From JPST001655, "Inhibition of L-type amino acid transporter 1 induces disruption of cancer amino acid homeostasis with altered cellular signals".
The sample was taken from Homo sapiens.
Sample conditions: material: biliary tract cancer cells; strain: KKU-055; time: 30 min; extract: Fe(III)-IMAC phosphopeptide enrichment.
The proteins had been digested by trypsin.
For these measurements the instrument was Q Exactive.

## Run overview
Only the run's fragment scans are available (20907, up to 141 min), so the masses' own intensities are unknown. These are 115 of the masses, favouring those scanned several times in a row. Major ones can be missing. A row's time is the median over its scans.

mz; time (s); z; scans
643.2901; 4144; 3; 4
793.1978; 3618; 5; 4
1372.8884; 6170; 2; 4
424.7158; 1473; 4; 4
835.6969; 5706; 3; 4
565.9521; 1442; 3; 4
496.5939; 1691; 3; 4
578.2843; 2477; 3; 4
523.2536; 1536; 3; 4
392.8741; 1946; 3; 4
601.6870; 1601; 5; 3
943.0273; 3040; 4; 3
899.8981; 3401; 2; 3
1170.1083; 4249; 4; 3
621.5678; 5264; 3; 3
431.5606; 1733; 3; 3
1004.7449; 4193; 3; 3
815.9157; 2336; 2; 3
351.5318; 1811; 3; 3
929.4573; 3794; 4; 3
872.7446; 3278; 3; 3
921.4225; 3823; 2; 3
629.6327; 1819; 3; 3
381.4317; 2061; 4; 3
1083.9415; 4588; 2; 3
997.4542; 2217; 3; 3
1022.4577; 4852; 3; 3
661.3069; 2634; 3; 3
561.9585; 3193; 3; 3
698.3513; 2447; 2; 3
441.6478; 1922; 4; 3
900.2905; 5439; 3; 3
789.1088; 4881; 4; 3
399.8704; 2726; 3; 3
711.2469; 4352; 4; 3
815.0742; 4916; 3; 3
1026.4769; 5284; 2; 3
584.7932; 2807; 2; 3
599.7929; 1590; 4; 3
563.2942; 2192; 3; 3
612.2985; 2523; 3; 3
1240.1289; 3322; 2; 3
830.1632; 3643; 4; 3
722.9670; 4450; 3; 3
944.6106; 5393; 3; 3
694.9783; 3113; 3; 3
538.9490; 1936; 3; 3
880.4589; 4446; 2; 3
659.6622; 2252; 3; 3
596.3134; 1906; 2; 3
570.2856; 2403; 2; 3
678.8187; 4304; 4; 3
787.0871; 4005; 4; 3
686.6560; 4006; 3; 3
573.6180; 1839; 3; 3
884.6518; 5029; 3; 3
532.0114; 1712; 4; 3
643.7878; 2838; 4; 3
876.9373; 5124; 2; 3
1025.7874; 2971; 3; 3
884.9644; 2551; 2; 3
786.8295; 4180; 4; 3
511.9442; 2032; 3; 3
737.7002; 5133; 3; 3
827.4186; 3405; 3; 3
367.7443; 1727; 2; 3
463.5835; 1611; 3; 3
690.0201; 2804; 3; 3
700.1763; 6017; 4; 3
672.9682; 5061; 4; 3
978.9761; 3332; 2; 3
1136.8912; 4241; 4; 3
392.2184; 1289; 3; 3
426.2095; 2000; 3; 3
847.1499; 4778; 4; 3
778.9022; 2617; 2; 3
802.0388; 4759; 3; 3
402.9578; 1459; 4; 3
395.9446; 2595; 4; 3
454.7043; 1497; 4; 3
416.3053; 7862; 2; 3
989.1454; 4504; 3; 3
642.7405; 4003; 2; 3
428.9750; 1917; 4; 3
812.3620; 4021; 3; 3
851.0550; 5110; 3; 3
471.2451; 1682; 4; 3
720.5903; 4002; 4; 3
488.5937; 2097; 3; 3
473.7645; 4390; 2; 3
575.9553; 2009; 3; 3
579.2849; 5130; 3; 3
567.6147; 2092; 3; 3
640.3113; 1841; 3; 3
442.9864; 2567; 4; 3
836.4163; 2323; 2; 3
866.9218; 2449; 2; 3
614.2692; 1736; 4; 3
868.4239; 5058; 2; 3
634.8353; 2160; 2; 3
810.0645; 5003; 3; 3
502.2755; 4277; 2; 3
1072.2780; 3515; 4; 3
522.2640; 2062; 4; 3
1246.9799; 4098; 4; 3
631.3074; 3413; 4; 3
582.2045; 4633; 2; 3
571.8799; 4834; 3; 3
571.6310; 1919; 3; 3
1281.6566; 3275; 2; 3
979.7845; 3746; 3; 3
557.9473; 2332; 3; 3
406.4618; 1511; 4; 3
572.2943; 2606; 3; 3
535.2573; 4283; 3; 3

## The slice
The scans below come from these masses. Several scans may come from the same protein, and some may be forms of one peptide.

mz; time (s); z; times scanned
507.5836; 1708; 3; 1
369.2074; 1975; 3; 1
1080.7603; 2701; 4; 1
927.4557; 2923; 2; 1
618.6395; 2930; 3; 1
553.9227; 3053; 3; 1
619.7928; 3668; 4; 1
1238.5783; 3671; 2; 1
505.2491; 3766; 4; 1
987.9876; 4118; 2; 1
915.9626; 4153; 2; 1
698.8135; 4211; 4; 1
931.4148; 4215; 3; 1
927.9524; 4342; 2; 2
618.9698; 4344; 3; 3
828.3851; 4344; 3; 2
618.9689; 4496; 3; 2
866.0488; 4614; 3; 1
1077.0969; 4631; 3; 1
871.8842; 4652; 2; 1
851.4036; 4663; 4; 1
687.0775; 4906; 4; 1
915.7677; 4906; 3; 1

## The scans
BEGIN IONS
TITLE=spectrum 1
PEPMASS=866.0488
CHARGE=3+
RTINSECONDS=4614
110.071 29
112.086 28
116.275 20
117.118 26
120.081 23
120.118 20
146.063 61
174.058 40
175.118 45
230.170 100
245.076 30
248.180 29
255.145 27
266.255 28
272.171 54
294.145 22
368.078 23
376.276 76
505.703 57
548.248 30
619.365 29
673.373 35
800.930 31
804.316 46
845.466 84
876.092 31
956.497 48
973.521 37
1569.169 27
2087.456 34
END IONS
Annotated peaks: immonium H (110.071), immonium R-NH3 (112.086), immonium F (120.081), a1+ (146.063), b1+ (174.058), y1+ (175.118), DE internal (245.076), y2-NH3+ (255.145), y2+ (272.171), b8-H3PO4++ (505.703), b6+ (804.316), y7+ (845.466), y8-NH3+ (956.497), y8+ (973.521)
Shortlist:
* [+42.0106]-MDEETRHS[+79.9663]LEC[+57.0215]IQANQIFPR (0.70)
* [+42.0106]-MDEET[+79.9663]RHSLEC[+57.0215]IQANQIFPR (0.20)
Positional isomers that this scan does not fully resolve.

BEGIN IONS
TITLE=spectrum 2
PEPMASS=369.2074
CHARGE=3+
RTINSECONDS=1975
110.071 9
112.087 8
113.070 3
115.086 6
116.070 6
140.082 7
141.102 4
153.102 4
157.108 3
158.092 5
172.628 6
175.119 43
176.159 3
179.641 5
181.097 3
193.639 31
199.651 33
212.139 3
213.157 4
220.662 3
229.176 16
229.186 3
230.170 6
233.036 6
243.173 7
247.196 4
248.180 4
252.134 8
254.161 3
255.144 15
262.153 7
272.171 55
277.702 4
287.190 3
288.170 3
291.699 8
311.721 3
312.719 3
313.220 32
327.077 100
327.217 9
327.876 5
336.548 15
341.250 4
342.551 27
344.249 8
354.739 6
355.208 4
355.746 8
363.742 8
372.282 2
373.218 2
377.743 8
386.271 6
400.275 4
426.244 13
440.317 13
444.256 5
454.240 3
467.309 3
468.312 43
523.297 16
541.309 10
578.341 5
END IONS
Annotated peaks: immonium R-NH3 (112.087), y1-H2O+ (157.108), y1-NH3+ (158.092), y1+ (175.119), b1++ (193.639), tag ion (230.170), b2++ (243.173), y2-H2O+ (254.161), y2-NH3+ (255.144), y5-H3PO4++ (262.153), y2+ (272.171), b3++ (291.699), b4++ (327.217), parent-H3PO4+++ (336.548), y3-H3PO4+ (355.208), b1+ (386.271), y4-H3PO4+ (426.244), b2-NH3+ (468.312), y5-H3PO4+ (523.297)
Shortlist:
* [+229.1629]-RVPAT[+79.9663]PR (0.99)

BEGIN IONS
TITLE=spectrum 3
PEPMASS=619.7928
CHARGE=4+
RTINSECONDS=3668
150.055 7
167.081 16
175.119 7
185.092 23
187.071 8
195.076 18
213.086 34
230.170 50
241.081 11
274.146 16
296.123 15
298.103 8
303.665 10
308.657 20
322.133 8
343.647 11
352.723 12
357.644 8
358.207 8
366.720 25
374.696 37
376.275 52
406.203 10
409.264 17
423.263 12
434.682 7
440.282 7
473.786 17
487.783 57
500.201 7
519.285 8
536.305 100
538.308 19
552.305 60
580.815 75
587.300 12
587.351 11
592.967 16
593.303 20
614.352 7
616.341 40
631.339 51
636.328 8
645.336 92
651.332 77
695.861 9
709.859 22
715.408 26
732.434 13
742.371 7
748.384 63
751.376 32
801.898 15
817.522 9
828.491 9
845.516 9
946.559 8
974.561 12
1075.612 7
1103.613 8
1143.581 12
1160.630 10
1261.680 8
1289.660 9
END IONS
Annotated peaks: PD-CO internal (185.092), EG internal (187.071), PD internal (213.086), tag ion (230.170), b4-NH3++ (358.207), b4++ (366.720), y4++ (374.696), y1+ (376.275), b5++ (423.263), b2-NH3+ (440.282), b6++ (487.783), y2+ (536.305), b7++ (552.305), b8++ (580.815), b3-NH3+ (587.351), b9-H2O++ (636.328), b9++ (645.336), y3+ (651.332), b10++ (709.859), b4-NH3+ (715.408), b4+ (732.434), y4+ (748.384), b11-H3PO4++ (751.376), a5+ (817.522), b5-NH3+ (828.491), b5+ (845.516), a6+ (946.559), b6+ (974.561), b8+ (1160.630), b9+ (1289.660)
Shortlist:
* [+229.1629]-RAFQLEEGEET[+79.9663]EPDC[+57.0215]K[+229.1629] (0.99)

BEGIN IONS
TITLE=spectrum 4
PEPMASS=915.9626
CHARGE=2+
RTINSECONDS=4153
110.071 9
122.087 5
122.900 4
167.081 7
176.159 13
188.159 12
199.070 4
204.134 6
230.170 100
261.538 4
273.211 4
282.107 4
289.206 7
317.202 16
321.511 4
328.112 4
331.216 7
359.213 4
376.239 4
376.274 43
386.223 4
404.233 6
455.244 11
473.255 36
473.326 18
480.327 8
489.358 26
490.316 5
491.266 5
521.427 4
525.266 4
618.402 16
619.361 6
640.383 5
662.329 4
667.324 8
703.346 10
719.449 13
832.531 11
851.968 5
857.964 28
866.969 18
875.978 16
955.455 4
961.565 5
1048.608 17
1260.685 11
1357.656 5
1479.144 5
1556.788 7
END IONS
Annotated peaks: tag ion (230.170), a1+ (289.206), b1+ (317.202), a2+ (376.239), y1+ (376.274), b2-H2O+ (386.223), b2+ (404.233), b3-H3PO4+ (473.255), y2+ (489.358), y3+ (618.402), y4+ (719.449), y5+ (832.531), parent-H3PO4++ (866.969), y6+ (961.565), y7+ (1048.608), y9+ (1260.685), b11-H3PO4+ (1357.656)
Shortlist:
* [+229.1629]-SSS[+79.9663]PDSEITELK[+229.1629] (0.90)
* [+229.1629]-SSSPDS[+79.9663]EITELK[+229.1629] (0.10)
Positional isomers that this scan does not fully resolve.

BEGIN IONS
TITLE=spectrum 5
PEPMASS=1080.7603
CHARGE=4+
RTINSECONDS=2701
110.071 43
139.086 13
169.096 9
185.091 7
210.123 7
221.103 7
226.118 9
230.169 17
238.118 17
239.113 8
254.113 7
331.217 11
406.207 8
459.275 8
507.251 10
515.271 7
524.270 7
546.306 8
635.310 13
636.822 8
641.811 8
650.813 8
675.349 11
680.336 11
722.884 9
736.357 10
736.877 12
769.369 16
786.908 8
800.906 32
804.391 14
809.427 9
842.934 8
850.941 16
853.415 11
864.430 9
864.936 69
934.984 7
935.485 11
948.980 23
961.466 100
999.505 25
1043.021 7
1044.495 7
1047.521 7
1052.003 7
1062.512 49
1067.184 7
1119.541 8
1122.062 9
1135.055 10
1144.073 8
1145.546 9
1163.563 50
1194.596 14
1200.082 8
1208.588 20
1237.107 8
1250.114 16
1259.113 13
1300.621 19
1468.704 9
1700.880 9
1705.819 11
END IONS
Annotated peaks: immonium H (110.071), PA internal (169.096), HT-H2O internal (221.103), PQ internal (226.118), tag ion (230.169), HT internal (239.113), b1+ (331.217), b2+ (459.275), y5+ (507.251), b7++ (524.270), b3+ (546.306), y6+ (635.310), b9++ (636.822), y12-H2O++ (641.811), y12++ (650.813), b4+ (675.349), b10++ (680.336), y7+ (736.357), b11++ (736.877), y15-H3PO4++ (769.369), b12++ (800.906), b5+ (804.391), y17-H3PO4++ (853.415), b13++ (864.936), b15++ (948.980), y9+ (961.466), b16++ (999.505), b17++ (1043.021), y10-H2O+ (1044.495), b7+ (1047.521), y10+ (1062.512), b19-H2O++ (1135.055), b19++ (1144.073), y11-H2O+ (1145.546), y11+ (1163.563), b20-NH3++ (1200.082), b20++ (1208.588), b21-H2O++ (1250.114), b21++ (1259.113), y12+ (1300.621), y14+ (1468.704), y17-H3PO4+ (1705.819)
Shortlist:
* [+229.1629]-TQSEESRPQSLQQPATSTTETPAS[+79.9663]PAHTTPQTQSTSGR (0.99)

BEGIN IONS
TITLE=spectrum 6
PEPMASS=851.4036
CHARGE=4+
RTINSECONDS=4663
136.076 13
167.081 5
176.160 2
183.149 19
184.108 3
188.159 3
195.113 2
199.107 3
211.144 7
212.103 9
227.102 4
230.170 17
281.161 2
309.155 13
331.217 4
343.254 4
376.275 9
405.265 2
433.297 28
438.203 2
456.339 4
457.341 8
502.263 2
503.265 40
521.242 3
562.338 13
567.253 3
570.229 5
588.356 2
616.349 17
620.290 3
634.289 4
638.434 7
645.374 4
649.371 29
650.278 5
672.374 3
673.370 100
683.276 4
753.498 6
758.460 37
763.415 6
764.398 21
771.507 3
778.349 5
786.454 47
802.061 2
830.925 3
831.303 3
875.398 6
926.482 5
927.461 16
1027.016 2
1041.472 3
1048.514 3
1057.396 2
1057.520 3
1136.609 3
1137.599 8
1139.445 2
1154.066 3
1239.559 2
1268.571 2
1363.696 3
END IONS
Annotated peaks: no ion series assigned
Shortlist: no confident match

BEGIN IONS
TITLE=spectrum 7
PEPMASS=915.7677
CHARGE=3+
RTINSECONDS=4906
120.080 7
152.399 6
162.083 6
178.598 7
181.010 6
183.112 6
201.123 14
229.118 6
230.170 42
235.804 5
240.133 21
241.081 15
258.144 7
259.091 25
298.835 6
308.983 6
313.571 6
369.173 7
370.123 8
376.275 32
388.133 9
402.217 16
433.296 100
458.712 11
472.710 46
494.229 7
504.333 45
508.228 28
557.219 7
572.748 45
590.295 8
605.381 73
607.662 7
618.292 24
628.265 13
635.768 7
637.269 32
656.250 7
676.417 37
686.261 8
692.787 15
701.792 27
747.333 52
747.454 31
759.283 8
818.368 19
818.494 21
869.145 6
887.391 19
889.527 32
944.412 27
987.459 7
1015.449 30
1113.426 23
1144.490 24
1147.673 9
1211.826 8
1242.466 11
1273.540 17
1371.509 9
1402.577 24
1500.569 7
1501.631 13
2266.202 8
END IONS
Annotated peaks: TV-H2O internal (183.112), TV internal (201.123), EV internal (229.118), tag ion (230.170), VGT-H2O internal (240.133), EE-H2O internal (241.081), VGT internal (258.144), EE internal (259.091), EEE-H2O internal (370.123), y1+ (376.275), EEE internal (388.133), b2+ (402.217), y2+ (433.296), y3+ (504.333), a4+ (590.295), y4+ (605.381), b4+ (618.292), y5+ (676.417), b5+ (747.333), y6+ (747.454), b6+ (818.368), y7+ (818.494), b7-H3PO4+ (887.391), y8+ (889.527), b8-H3PO4+ (944.412), b9-H3PO4+ (1015.449), b9+ (1113.426), b10-H3PO4+ (1144.490), b10+ (1242.466), b11-H3PO4+ (1273.540), b11+ (1371.509), b12-H3PO4+ (1402.577), b13-H3PO4+ (1501.631)
Shortlist:
* [+229.1629]-GDSEEAS[+79.9663]GAEEEVGTVAAAATAGK[+229.1629] (0.99)

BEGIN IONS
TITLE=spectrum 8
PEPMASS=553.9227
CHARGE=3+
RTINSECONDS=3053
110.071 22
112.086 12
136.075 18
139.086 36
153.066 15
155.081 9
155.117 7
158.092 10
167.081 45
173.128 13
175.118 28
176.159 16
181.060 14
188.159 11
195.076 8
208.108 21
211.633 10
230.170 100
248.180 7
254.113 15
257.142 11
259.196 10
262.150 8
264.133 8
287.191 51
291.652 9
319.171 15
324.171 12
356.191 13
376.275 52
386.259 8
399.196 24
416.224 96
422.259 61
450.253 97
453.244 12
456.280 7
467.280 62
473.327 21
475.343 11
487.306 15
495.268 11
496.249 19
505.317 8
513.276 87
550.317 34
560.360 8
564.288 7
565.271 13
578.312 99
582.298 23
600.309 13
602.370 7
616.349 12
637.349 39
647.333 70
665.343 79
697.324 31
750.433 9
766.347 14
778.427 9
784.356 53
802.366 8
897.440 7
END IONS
Annotated peaks: immonium R-NH3 (112.086), immonium Y (136.075), PG internal (155.081), y1-NH3+ (158.092), y1+ (175.118), tag ion (230.170), y5++ (257.142), a1+ (259.196), y2+ (262.150), b1+ (287.191), y6-H3PO4++ (291.652), y3+ (319.171), y4-NH3+ (399.196), y4+ (416.224), a2+ (422.259), b2+ (450.253), y5-H2O+ (495.268), y5-NH3+ (496.249), y5+ (513.276), a3+ (550.317), b3+ (578.312), y6-H3PO4+ (582.298), a4+ (637.349), b4-H2O+ (647.333), b4+ (665.343), y7-H3PO4+ (697.324), a5+ (750.433), b5+ (778.427), y8-H3PO4+ (784.356), y9-H3PO4+ (897.440)
Shortlist:
* [+229.1629]-GYQSLSDS[+79.9663]PPGSR (0.85)
* [+229.1629]-GYQSLS[+79.9663]DSPPGSR (0.15)
Positional isomers that this scan does not fully resolve.

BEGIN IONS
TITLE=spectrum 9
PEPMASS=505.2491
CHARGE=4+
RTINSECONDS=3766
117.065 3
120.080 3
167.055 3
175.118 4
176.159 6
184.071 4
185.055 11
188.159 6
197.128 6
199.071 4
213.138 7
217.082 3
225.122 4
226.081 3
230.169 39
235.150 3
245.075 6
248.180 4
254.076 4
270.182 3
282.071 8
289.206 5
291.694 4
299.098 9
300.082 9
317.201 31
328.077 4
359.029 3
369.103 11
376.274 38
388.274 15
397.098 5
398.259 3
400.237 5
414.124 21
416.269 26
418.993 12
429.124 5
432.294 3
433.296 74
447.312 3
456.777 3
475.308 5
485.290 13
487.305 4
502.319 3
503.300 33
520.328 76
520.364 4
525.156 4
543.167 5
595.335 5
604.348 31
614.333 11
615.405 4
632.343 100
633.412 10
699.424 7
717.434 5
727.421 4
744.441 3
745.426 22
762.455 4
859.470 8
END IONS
Annotated peaks: SE-H2O internal (199.071), SE internal (217.082), tag ion (230.169), DE internal (245.075), a1+ (289.206), b1+ (317.201), y1+ (376.274), a2+ (388.274), b2-H2O+ (398.259), b2+ (416.269), y2+ (433.296), a3+ (475.308), b3-H2O+ (485.290), y3-H2O+ (502.319), b3+ (503.300), y3+ (520.328), a4+ (604.348), b4-H2O+ (614.333), y4-H2O+ (615.405), b4+ (632.343), y4+ (633.412), a5+ (717.434), b5-H2O+ (727.421), y5-H2O+ (744.441), b5+ (745.426), y5+ (762.455), b6+ (859.470)
Shortlist:
* [+229.1629]-SVSEINS[+79.9663]DDELSGK[+229.1629] (0.99)

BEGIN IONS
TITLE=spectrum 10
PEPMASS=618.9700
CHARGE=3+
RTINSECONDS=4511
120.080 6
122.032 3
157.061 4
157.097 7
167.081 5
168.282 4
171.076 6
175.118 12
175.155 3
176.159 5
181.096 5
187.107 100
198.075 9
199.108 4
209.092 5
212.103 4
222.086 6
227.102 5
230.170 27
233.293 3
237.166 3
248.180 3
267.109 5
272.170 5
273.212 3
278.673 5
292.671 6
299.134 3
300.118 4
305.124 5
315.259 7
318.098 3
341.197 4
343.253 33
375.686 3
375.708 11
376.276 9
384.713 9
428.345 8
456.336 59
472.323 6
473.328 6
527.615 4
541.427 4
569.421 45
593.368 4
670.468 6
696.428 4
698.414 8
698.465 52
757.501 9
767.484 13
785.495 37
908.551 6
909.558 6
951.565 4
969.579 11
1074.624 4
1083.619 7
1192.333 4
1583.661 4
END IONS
Annotated peaks: y2+ (187.107), EP-CO internal (199.108), EP-H2O internal (209.092), EP internal (227.102), tag ion (230.170), PSN internal (299.134), a1+ (315.259), b1+ (343.253), a2+ (428.345), b2+ (456.336), a3+ (541.427), b3+ (569.421), a4+ (670.468), b4+ (698.465), a5+ (757.501), b5-H2O+ (767.484), b5+ (785.495), b7-H2O+ (951.565), b7+ (969.579), b8+ (1083.619)
Shortlist:
* [+229.1629]-LIIESPSNTSS[+79.9663]TEPA (0.30)
* [+229.1629]-LIIESPSNTS[+79.9663]STEPA (0.30)
* [+229.1629]-LIIESPSNTSST[+79.9663]EPA (0.20)
* [+229.1629]-LIIESPSNT[+79.9663]SSTEPA (0.20)
Positional isomers that this scan does not fully resolve.

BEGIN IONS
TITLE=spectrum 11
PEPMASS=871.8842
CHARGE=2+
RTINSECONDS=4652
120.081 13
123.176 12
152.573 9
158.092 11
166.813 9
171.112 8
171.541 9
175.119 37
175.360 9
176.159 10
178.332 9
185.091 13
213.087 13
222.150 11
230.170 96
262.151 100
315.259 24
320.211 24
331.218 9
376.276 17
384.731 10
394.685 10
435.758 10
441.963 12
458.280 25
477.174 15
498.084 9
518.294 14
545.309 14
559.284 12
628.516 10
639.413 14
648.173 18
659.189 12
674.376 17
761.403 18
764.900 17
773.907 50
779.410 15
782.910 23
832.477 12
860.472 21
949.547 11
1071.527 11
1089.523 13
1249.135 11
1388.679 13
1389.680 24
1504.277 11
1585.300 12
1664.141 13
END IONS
Annotated peaks: immonium F (120.081), y1-NH3+ (158.092), y1+ (175.119), tag ion (230.170), y2+ (262.151), a1+ (315.259), b2+ (458.280), b3+ (545.309), y5-H3PO4+ (559.284), b4-H2O+ (674.376), b5-H3PO4+ (761.403), b6-H3PO4+ (860.472)
Shortlist:
* [+229.1629]-IDSFS[+79.9663]VQS[+79.9663]LDSR (0.90)
* [+229.1629]-IDS[+79.9663]FSVQS[+79.9663]LDSR (0.05)
Positional isomers that this scan does not fully resolve.

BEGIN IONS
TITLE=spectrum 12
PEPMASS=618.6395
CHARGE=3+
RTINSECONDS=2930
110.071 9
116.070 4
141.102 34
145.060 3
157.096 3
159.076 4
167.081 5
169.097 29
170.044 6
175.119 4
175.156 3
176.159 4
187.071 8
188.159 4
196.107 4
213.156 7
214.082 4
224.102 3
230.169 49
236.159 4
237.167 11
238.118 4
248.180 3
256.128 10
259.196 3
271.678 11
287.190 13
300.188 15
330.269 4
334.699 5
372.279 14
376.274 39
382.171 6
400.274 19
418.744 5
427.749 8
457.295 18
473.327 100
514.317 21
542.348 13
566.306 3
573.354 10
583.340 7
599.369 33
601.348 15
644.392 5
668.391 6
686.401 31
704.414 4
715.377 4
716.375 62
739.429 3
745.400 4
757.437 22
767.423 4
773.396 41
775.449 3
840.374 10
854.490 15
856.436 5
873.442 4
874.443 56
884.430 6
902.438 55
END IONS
Annotated peaks: PA-CO internal (141.102), GS internal (145.060), AS internal (159.076), PA internal (169.097), GE internal (187.071), tag ion (230.169), y2++ (237.167), PAS-H2O internal (238.118), PAS internal (256.128), a1+ (259.196), y3-H3PO4++ (271.678), b1+ (287.190), y4-H3PO4++ (300.188), a2+ (372.279), y1+ (376.274), b2+ (400.274), y7-H3PO4++ (427.749), b3+ (457.295), y2+ (473.327), b4+ (514.317), y3-H3PO4+ (542.348), a5+ (573.354), b5-H2O+ (583.340), y4-H3PO4+ (599.369), b5+ (601.348), y5-H3PO4+ (686.401), b6+ (716.375), a7+ (745.400), y6-H3PO4+ (757.437), b7+ (773.396), y7-H3PO4+ (854.490), a8+ (874.443), b8-H2O+ (884.430), b8+ (902.438)
Shortlist:
* [+229.1629]-GLGGSDGEPASGS[+79.9663]PK[+229.1629] (0.99)

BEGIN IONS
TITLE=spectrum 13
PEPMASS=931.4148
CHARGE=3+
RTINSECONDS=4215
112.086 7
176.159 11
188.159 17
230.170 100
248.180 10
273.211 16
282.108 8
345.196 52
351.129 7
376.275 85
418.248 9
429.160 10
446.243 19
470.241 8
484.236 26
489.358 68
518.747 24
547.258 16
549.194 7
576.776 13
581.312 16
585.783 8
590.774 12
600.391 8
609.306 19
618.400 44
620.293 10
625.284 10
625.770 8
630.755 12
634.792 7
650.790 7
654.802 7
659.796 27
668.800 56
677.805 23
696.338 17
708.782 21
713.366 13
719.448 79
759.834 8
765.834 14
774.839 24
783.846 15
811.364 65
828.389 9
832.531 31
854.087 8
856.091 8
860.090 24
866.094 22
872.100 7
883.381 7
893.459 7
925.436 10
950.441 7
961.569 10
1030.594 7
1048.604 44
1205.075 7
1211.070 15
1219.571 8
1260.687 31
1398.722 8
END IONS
Against scan 4, this peptide measures about 961.31 Da heavier. Shared peaks include scan 4's y1+, y2+, y3+, y4+, y5+, y6+, y7+ and y9+.
Annotated peaks: immonium R-NH3 (112.086), tag ion (230.170), b1+ (345.196), y1+ (376.275), a2+ (418.248), PDSE internal (429.160), b2+ (446.243), b6++ (484.236), y2+ (489.358), b7-H3PO4++ (518.747), b8-H3PO4++ (547.258), a3+ (581.312), b9-H3PO4++ (590.774), y3-H2O+ (600.391), b3+ (609.306), y3+ (618.400), b9-H2O++ (630.755), b4+ (696.338), y4+ (719.448), b5+ (811.364), y5+ (832.531), b6-NH3+ (950.441), y6+ (961.569), y7-H2O+ (1030.594), y7+ (1048.604), y9+ (1260.687)
Shortlist:
* [+229.1629]-DTYSDRS[+79.9663]GSSS[+79.9663]PDSEITELK[+229.1629] (0.55)
* [+229.1629]-DTYSDRS[+79.9663]GS[+79.9663]SSPDSEITELK[+229.1629] (0.15)
* [+229.1629]-DTYSDRS[+79.9663]GSSSPDS[+79.9663]EITELK[+229.1629] (0.15)
* [+229.1629]-DTYSDRS[+79.9663]GSS[+79.9663]SPDSEITELK[+229.1629] (0.10)
Positional isomers that this scan does not fully resolve.

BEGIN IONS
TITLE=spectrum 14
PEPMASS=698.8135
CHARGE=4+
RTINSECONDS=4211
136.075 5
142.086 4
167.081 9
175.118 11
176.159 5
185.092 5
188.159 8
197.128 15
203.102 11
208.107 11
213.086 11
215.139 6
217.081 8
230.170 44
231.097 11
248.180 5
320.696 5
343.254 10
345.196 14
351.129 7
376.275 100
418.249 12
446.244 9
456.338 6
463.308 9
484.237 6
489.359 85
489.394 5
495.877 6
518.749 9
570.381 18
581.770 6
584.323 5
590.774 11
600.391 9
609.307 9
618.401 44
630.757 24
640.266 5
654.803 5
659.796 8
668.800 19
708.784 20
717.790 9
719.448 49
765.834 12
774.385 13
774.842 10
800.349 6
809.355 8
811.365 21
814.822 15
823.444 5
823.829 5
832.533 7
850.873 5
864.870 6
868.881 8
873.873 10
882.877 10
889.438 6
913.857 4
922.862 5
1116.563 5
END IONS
Annotated peaks: immonium Y (136.075), PD-CO internal (185.092), IT-H2O internal (197.128), TE-CO internal (203.102), PD internal (213.086), IT internal (215.139), SE internal (217.081), tag ion (230.170), TE internal (231.097), b1+ (345.196), y1+ (376.275), a2+ (418.249), b2+ (446.244), b6++ (484.237), y2+ (489.359), b7-H3PO4++ (518.749), b9-H3PO4++ (590.774), y3-H2O+ (600.391), b3+ (609.307), y3+ (618.401), b9-H2O++ (630.757), b11-H3PO4++ (717.790), y4+ (719.448), b5+ (811.365), b13-H3PO4++ (823.829), y5+ (832.533)
Shortlist:
* [+229.1629]-DTYSDRS[+79.9663]GSSS[+79.9663]PDSEITELK[+229.1629] (0.40)
* [+229.1629]-DTYSDRS[+79.9663]GS[+79.9663]SSPDSEITELK[+229.1629] (0.30)
* [+229.1629]-DTYSDRSGS[+79.9663]SS[+79.9663]PDSEITELK[+229.1629] (0.15)
* [+229.1629]-DTYSDRS[+79.9663]GSS[+79.9663]SPDSEITELK[+229.1629] (0.10)
Positional isomers that this scan does not fully resolve.

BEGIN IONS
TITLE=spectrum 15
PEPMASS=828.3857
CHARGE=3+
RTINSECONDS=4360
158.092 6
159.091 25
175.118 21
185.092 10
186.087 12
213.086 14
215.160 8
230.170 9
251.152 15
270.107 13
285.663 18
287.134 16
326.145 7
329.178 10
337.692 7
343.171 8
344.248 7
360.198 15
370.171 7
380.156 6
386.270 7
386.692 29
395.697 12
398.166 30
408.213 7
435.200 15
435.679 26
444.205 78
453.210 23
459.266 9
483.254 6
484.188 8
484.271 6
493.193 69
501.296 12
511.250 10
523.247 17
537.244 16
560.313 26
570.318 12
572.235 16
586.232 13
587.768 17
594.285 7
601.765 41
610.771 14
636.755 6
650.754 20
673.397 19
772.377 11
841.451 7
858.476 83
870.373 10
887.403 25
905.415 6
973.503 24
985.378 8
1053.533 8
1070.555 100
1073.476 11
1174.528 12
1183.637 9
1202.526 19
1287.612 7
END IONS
Annotated peaks: y1-NH3+ (158.092), immonium W (159.091), y1+ (175.118), PD-CO internal (185.092), GQ internal (186.087), PD internal (213.086), tag ion (230.170), b2++ (251.152), PDG internal (270.107), b3-H3PO4++ (285.663), b4-H3PO4++ (329.178), y3-NH3+ (343.171), y3+ (360.198), b1+ (386.270), b5-H3PO4++ (386.692), PDGQ internal (398.166), b5++ (435.679), b6-H3PO4++ (444.205), y4+ (459.266), b6-H2O++ (484.188), b2-NH3+ (484.271), b6++ (493.193), b2+ (501.296), PDGQI internal (511.250), b7-H3PO4++ (537.244), y5+ (560.313), b3-H3PO4+ (570.318), b7++ (586.232), b8-H3PO4++ (601.765), b8++ (650.754), y6+ (673.397), b5-H3PO4+ (772.377), y8-NH3+ (841.451), y8+ (858.476), b6-H3PO4+ (887.403), y9+ (973.503), b6+ (985.378), y10-NH3+ (1053.533), y10+ (1070.555), b7-H3PO4+ (1073.476), y11+ (1183.637), b8-H3PO4+ (1202.526)
Shortlist:
* [+229.1629]-RDS[+79.9663]SDDWEIPDGQITVGQR (0.95)

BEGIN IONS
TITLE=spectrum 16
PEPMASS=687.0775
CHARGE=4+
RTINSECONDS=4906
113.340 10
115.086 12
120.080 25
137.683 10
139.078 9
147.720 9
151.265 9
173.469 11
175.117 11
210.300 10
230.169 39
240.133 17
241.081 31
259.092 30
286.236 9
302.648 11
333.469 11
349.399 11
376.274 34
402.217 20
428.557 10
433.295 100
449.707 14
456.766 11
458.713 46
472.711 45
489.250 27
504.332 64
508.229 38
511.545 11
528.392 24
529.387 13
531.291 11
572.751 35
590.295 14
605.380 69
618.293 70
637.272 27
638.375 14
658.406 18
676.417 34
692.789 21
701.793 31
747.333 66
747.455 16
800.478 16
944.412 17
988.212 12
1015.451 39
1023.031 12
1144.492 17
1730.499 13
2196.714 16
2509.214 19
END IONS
Same neutral mass as scan 7, at another charge and at about the same time. Shared peaks include scan 7's b4+, b5+, y1+, y2+, y3+, y4+, y5+ and y6+.
Annotated peaks: tag ion (230.169), EE-H2O internal (241.081), EE internal (259.092), y1+ (376.274), b2+ (402.217), y2+ (433.295), b3+ (489.250), y3+ (504.332), a4+ (590.295), y4+ (605.380), b4+ (618.293), y5-H2O+ (658.406), y5+ (676.417), b5+ (747.333), y6+ (747.455), y7-H2O+ (800.478), b8-H3PO4+ (944.412), b9-H3PO4+ (1015.451), b10-H3PO4+ (1144.492)
Shortlist:
* [+229.1629]-GDSEEAS[+79.9663]GAEEEVGTVAAAATAGK[+229.1629] (0.99)

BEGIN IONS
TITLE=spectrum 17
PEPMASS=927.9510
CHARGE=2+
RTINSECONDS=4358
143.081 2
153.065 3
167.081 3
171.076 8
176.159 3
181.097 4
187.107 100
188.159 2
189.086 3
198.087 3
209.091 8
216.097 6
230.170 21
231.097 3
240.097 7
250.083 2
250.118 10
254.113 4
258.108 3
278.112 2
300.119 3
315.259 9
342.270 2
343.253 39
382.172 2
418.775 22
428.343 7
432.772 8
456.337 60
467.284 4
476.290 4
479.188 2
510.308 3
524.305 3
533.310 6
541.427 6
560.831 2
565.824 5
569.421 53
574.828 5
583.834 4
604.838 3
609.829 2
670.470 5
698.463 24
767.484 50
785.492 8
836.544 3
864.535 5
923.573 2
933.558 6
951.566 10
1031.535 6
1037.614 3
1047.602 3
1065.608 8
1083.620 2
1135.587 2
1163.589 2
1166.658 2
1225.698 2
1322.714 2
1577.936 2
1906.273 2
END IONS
Annotated peaks: TS-H2O internal (171.076), y2+ (187.107), TS internal (189.086), NT-H2O internal (198.087), NT internal (216.097), tag ion (230.170), TE internal (231.097), a1+ (315.259), b1+ (343.253), a2+ (428.343), b2+ (456.337), a3+ (541.427), b3+ (569.421), a4+ (670.470), b4+ (698.463), b5-H3PO4+ (767.484), b6-H3PO4+ (864.535), b7-H3PO4+ (951.566), b7-H2O+ (1031.535), b8-H3PO4+ (1065.608), a8+ (1135.587), b8+ (1163.589), b9-H3PO4+ (1166.658)
Shortlist:
* [+229.1629]-LIIES[+79.9663]PSNTSSTEPA (0.95)

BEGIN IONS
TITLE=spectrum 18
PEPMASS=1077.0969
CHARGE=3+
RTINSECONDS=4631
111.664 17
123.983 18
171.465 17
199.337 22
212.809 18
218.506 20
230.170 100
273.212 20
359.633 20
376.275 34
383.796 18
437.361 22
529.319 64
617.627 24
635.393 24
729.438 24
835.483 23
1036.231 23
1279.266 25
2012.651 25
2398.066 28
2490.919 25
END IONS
Annotated peaks: no ion series assigned
Shortlist: no peptide assigned

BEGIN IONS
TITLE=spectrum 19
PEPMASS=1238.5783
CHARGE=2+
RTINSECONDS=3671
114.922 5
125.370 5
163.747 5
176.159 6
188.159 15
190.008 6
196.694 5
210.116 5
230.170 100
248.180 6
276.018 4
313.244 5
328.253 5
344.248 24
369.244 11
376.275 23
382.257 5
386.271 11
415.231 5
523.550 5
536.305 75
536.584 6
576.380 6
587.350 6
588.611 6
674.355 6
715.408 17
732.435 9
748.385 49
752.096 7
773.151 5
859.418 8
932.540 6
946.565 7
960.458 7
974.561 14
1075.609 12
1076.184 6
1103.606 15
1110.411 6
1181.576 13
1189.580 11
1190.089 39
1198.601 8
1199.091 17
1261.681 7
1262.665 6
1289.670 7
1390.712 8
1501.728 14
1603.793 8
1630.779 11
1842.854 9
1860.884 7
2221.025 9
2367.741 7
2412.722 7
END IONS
Same neutral mass as scan 3, in a different charge state and at about the same time. The peaks in common include that scan's b4+, b6+, b9+, y1+, y2+ and y4+.
Annotated peaks: tag ion (230.170), y1+ (376.275), b1+ (386.271), y2+ (536.305), a3+ (576.380), b3-NH3+ (587.350), b4-NH3+ (715.408), b4+ (732.435), y4+ (748.385), y5-H2O+ (859.418), a6+ (946.565), y6-H3PO4+ (960.458), b6+ (974.561), a7+ (1075.609), b7+ (1103.606), parent-H3PO4++ (1189.580), b9+ (1289.670), b12-H3PO4+ (1630.779), b14-H3PO4+ (1842.854)
Shortlist:
* [+229.1629]-RAFQLEEGEET[+79.9663]EPDC[+57.0215]K[+229.1629] (0.99)

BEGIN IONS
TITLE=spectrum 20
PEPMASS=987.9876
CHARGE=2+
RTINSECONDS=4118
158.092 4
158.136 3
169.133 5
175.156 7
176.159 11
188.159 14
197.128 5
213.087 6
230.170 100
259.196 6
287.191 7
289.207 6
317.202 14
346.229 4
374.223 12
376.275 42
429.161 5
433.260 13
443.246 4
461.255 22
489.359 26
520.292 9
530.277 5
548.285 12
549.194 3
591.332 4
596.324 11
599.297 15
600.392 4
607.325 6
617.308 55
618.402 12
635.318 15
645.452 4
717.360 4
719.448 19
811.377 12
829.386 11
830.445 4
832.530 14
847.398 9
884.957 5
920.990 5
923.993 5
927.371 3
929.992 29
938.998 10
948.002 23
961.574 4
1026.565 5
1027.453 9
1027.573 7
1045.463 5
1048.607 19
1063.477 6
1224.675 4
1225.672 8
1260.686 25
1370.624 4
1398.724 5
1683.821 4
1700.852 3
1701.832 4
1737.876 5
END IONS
Compared with scan 4, this peptide measures about 144.05 Da heavier. Shared peaks include that scan's y1+, y2+, y3+, y4+, y5+, y6+, y7+ and y9+. Shifted by that mass: scan 4's b2+ to 548.285 (b4+ here).
Annotated peaks: PD internal (213.087), tag ion (230.170), a1+ (289.207), b1+ (317.202), a2+ (346.229), b2+ (374.223), y1+ (376.275), PDSE internal (429.161), a3+ (433.260), b3-H2O+ (443.246), b3+ (461.255), y2+ (489.359), a4+ (520.292), b4-H2O+ (530.277), b4+ (548.285), y3-H2O+ (600.392), b5-H3PO4+ (617.308), y3+ (618.402), y4+ (719.448), b7-H3PO4+ (829.386), y5+ (832.530), b7+ (927.371), parent-H3PO4++ (938.998), y6+ (961.574), b9-H3PO4+ (1045.463), y7+ (1048.607), y9+ (1260.686)
Shortlist:
* [+229.1629]-SGSSS[+79.9663]PDSEITELK[+229.1629] (0.98)

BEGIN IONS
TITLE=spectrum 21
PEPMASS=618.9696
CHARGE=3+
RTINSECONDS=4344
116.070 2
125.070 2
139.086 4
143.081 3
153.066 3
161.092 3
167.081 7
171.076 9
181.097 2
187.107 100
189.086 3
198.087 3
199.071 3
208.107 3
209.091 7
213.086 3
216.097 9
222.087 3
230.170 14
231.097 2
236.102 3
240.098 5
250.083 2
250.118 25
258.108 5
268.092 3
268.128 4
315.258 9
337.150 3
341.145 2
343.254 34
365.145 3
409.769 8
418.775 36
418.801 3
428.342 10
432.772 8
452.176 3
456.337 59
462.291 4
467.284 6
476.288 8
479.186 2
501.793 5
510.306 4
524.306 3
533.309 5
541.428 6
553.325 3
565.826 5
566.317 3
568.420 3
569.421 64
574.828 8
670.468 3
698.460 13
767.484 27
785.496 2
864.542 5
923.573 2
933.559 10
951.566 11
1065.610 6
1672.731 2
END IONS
The same neutral mass as scan 17, at another charge and at about the same time. Recurring here: scan 17's b1+, b2+, b3+, b4+ and y2+.
Annotated peaks: TS-CO internal (161.092), TS-H2O internal (171.076), y2+ (187.107), TS internal (189.086), NT-H2O internal (198.087), TE-H2O internal (213.086), NT internal (216.097), tag ion (230.170), TE internal (231.097), a1+ (315.258), b1+ (343.254), a2+ (428.342), b2+ (456.337), a3+ (541.428), b3+ (569.421), a4+ (670.468), b4+ (698.460), b5-H3PO4+ (767.484), b6-H3PO4+ (864.542), b7-H3PO4+ (951.566), b8-H3PO4+ (1065.610)
Shortlist:
* [+229.1629]-LIIES[+79.9663]PSNTSSTEPA (0.90)
* [+229.1629]-LIIESPS[+79.9663]NTSSTEPA (0.10)
Positional isomers that this scan does not fully resolve.

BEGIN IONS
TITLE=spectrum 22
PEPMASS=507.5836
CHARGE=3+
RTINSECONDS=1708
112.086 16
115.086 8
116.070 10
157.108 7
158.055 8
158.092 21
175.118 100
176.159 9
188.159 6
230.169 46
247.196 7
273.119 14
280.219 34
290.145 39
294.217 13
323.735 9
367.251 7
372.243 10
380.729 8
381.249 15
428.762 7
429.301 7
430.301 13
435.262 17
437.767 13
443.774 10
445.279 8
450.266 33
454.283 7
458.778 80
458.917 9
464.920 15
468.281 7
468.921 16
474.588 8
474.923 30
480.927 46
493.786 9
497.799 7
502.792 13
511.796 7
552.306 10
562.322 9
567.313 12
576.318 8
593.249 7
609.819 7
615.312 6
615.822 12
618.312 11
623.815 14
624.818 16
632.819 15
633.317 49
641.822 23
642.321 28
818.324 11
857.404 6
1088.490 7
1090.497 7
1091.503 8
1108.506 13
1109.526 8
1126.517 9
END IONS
Annotated peaks: immonium R-NH3 (112.086), y1-H2O+ (157.108), y1-NH3+ (158.092), y1+ (175.118), tag ion (230.169), y2-NH3+ (273.119), y2+ (290.145), b1++ (294.217), b3-H2O++ (372.243), b3++ (381.249), parent-H3PO4+++ (474.923), b6-H3PO4++ (502.792), b7-H3PO4++ (567.313), y5+ (593.249)
Shortlist:
* [+229.1629]-K[+229.1629]SSS[+79.9663]SSEDR (0.35)
* [+229.1629]-K[+229.1629]SS[+79.9663]SSSEDR (0.30)
* [+229.1629]-K[+229.1629]S[+79.9663]SSSSEDR (0.15)
* [+229.1629]-K[+229.1629]SSSSS[+79.9663]EDR (0.15)
Positional isomers that this scan does not fully resolve.

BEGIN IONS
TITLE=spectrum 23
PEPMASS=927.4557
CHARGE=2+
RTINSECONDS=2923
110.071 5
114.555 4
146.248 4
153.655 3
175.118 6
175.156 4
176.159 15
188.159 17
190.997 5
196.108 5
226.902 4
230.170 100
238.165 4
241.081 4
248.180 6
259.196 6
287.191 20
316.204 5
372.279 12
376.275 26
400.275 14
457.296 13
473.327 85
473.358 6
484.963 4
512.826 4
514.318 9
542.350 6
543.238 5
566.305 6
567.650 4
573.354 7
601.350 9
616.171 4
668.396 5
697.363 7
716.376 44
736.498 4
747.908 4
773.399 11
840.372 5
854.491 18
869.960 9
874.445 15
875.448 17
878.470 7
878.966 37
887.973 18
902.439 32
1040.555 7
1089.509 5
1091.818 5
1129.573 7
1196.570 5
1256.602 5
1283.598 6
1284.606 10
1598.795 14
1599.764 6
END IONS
Same neutral mass as scan 12, in a different charge state and at about the same time. Recurring here: that scan's b3+, b4+, b5+, b6+, b7+, b8+, y1+ and y2+.
Annotated peaks: tag ion (230.170), a1+ (259.196), b1+ (287.191), a2+ (372.279), y1+ (376.275), b2+ (400.275), b3+ (457.296), y2+ (473.327), b4+ (514.318), y3-H3PO4+ (542.350), a5+ (573.354), b5+ (601.350), b6+ (716.376), b7+ (773.399), y7-H3PO4+ (854.491), a8+ (874.445), parent-H3PO4++ (878.470), b8+ (902.439), y9-H3PO4+ (1040.555), b12-H2O+ (1196.570), b13-H3PO4+ (1283.598), b13-H3PO4+ isotope (1284.606)
Shortlist:
* [+229.1629]-GLGGSDGEPASGS[+79.9663]PK[+229.1629] (0.90)
* [+229.1629]-GLGGSDGEPAS[+79.9663]GSPK[+229.1629] (0.05)
Positional isomers that this scan does not fully resolve.

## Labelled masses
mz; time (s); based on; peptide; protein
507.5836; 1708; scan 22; [+229.1629]-K[+229.1629]SSS[+79.9663]SSEDR (site uncertain); BRAF
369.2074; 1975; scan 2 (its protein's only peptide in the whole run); [+229.1629]-RVPAT[+79.9663]PR; SH3BP2 (or a close relative) (rests on one peptide)
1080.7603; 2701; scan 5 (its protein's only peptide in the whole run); [+229.1629]-TQSEESRPQSLQQPATSTTETPAS[+79.9663]PAHTTPQTQSTSGR; ATF2 (rests on one peptide)
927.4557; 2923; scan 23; [+229.1629]-GLGGSDGEPASGS[+79.9663]PK[+229.1629] (site uncertain); PCNX3
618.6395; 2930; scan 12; [+229.1629]-GLGGSDGEPASGS[+79.9663]PK[+229.1629]; PCNX3
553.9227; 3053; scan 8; [+229.1629]-GYQSLSDS[+79.9663]PPGSR (site uncertain); SEMA4B
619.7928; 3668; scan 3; [+229.1629]-RAFQLEEGEET[+79.9663]EPDC[+57.0215]K[+229.1629]; COIL
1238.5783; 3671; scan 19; [+229.1629]-RAFQLEEGEET[+79.9663]EPDC[+57.0215]K[+229.1629]; COIL
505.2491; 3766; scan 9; [+229.1629]-SVSEINS[+79.9663]DDELSGK[+229.1629]; TMF1
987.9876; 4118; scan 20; [+229.1629]-SGSSS[+79.9663]PDSEITELK[+229.1629]; CTPS1
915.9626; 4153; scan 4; [+229.1629]-SSS[+79.9663]PDSEITELK[+229.1629] (site uncertain); CTPS1
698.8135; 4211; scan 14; [+229.1629]-DTYSDRS[+79.9663]GSSS[+79.9663]PDSEITELK[+229.1629] (site uncertain); CTPS1
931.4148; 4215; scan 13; [+229.1629]-DTYSDRS[+79.9663]GSSS[+79.9663]PDSEITELK[+229.1629] (site uncertain); CTPS1
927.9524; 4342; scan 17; [+229.1629]-LIIES[+79.9663]PSNTSSTEPA; COIL
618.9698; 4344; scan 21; [+229.1629]-LIIES[+79.9663]PSNTSSTEPA (site uncertain); COIL
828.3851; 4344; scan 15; [+229.1629]-RDS[+79.9663]SDDWEIPDGQITVGQR; BRAF
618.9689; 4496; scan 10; [+229.1629]-LIIESPSNTSS[+79.9663]TEPA (site uncertain); COIL
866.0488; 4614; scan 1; [+42.0106]-MDEETRHS[+79.9663]LEC[+57.0215]IQANQIFPR (site uncertain); MTMR3
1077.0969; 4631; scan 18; unknown; -
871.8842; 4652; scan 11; [+229.1629]-IDSFS[+79.9663]VQS[+79.9663]LDSR (site uncertain); TMF1
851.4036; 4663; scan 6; unknown; -
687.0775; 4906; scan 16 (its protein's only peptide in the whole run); [+229.1629]-GDSEEAS[+79.9663]GAEEEVGTVAAAATAGK[+229.1629]; SALL2 (rests on one peptide)
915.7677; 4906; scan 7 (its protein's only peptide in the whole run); [+229.1629]-GDSEEAS[+79.9663]GAEEEVGTVAAAATAGK[+229.1629]; SALL2 (rests on one peptide)

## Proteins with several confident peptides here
- Scans 3, 10, 17, 19 and 21: 2 peptides of Coilin (COIL, P38432). These scans cover residues 112-127 and 562-576 of its 576 residues.
- Scans 4, 13, 14 and 20: 3 peptides of CTP synthase 1 (CTPS1, P17812). These scans cover residues 565-584 of its 591 residues.
- Scans 9 and 11: 2 peptides of TATA element modulatory factor (TMF1, P82094). These scans cover residues 326-351 of its 1093 residues.
- Scans 15 and 22: 2 peptides of Serine/threonine-protein kinase B-raf (BRAF, P15056). These scans cover residues 427-435 and 444-462 of its 766 residues.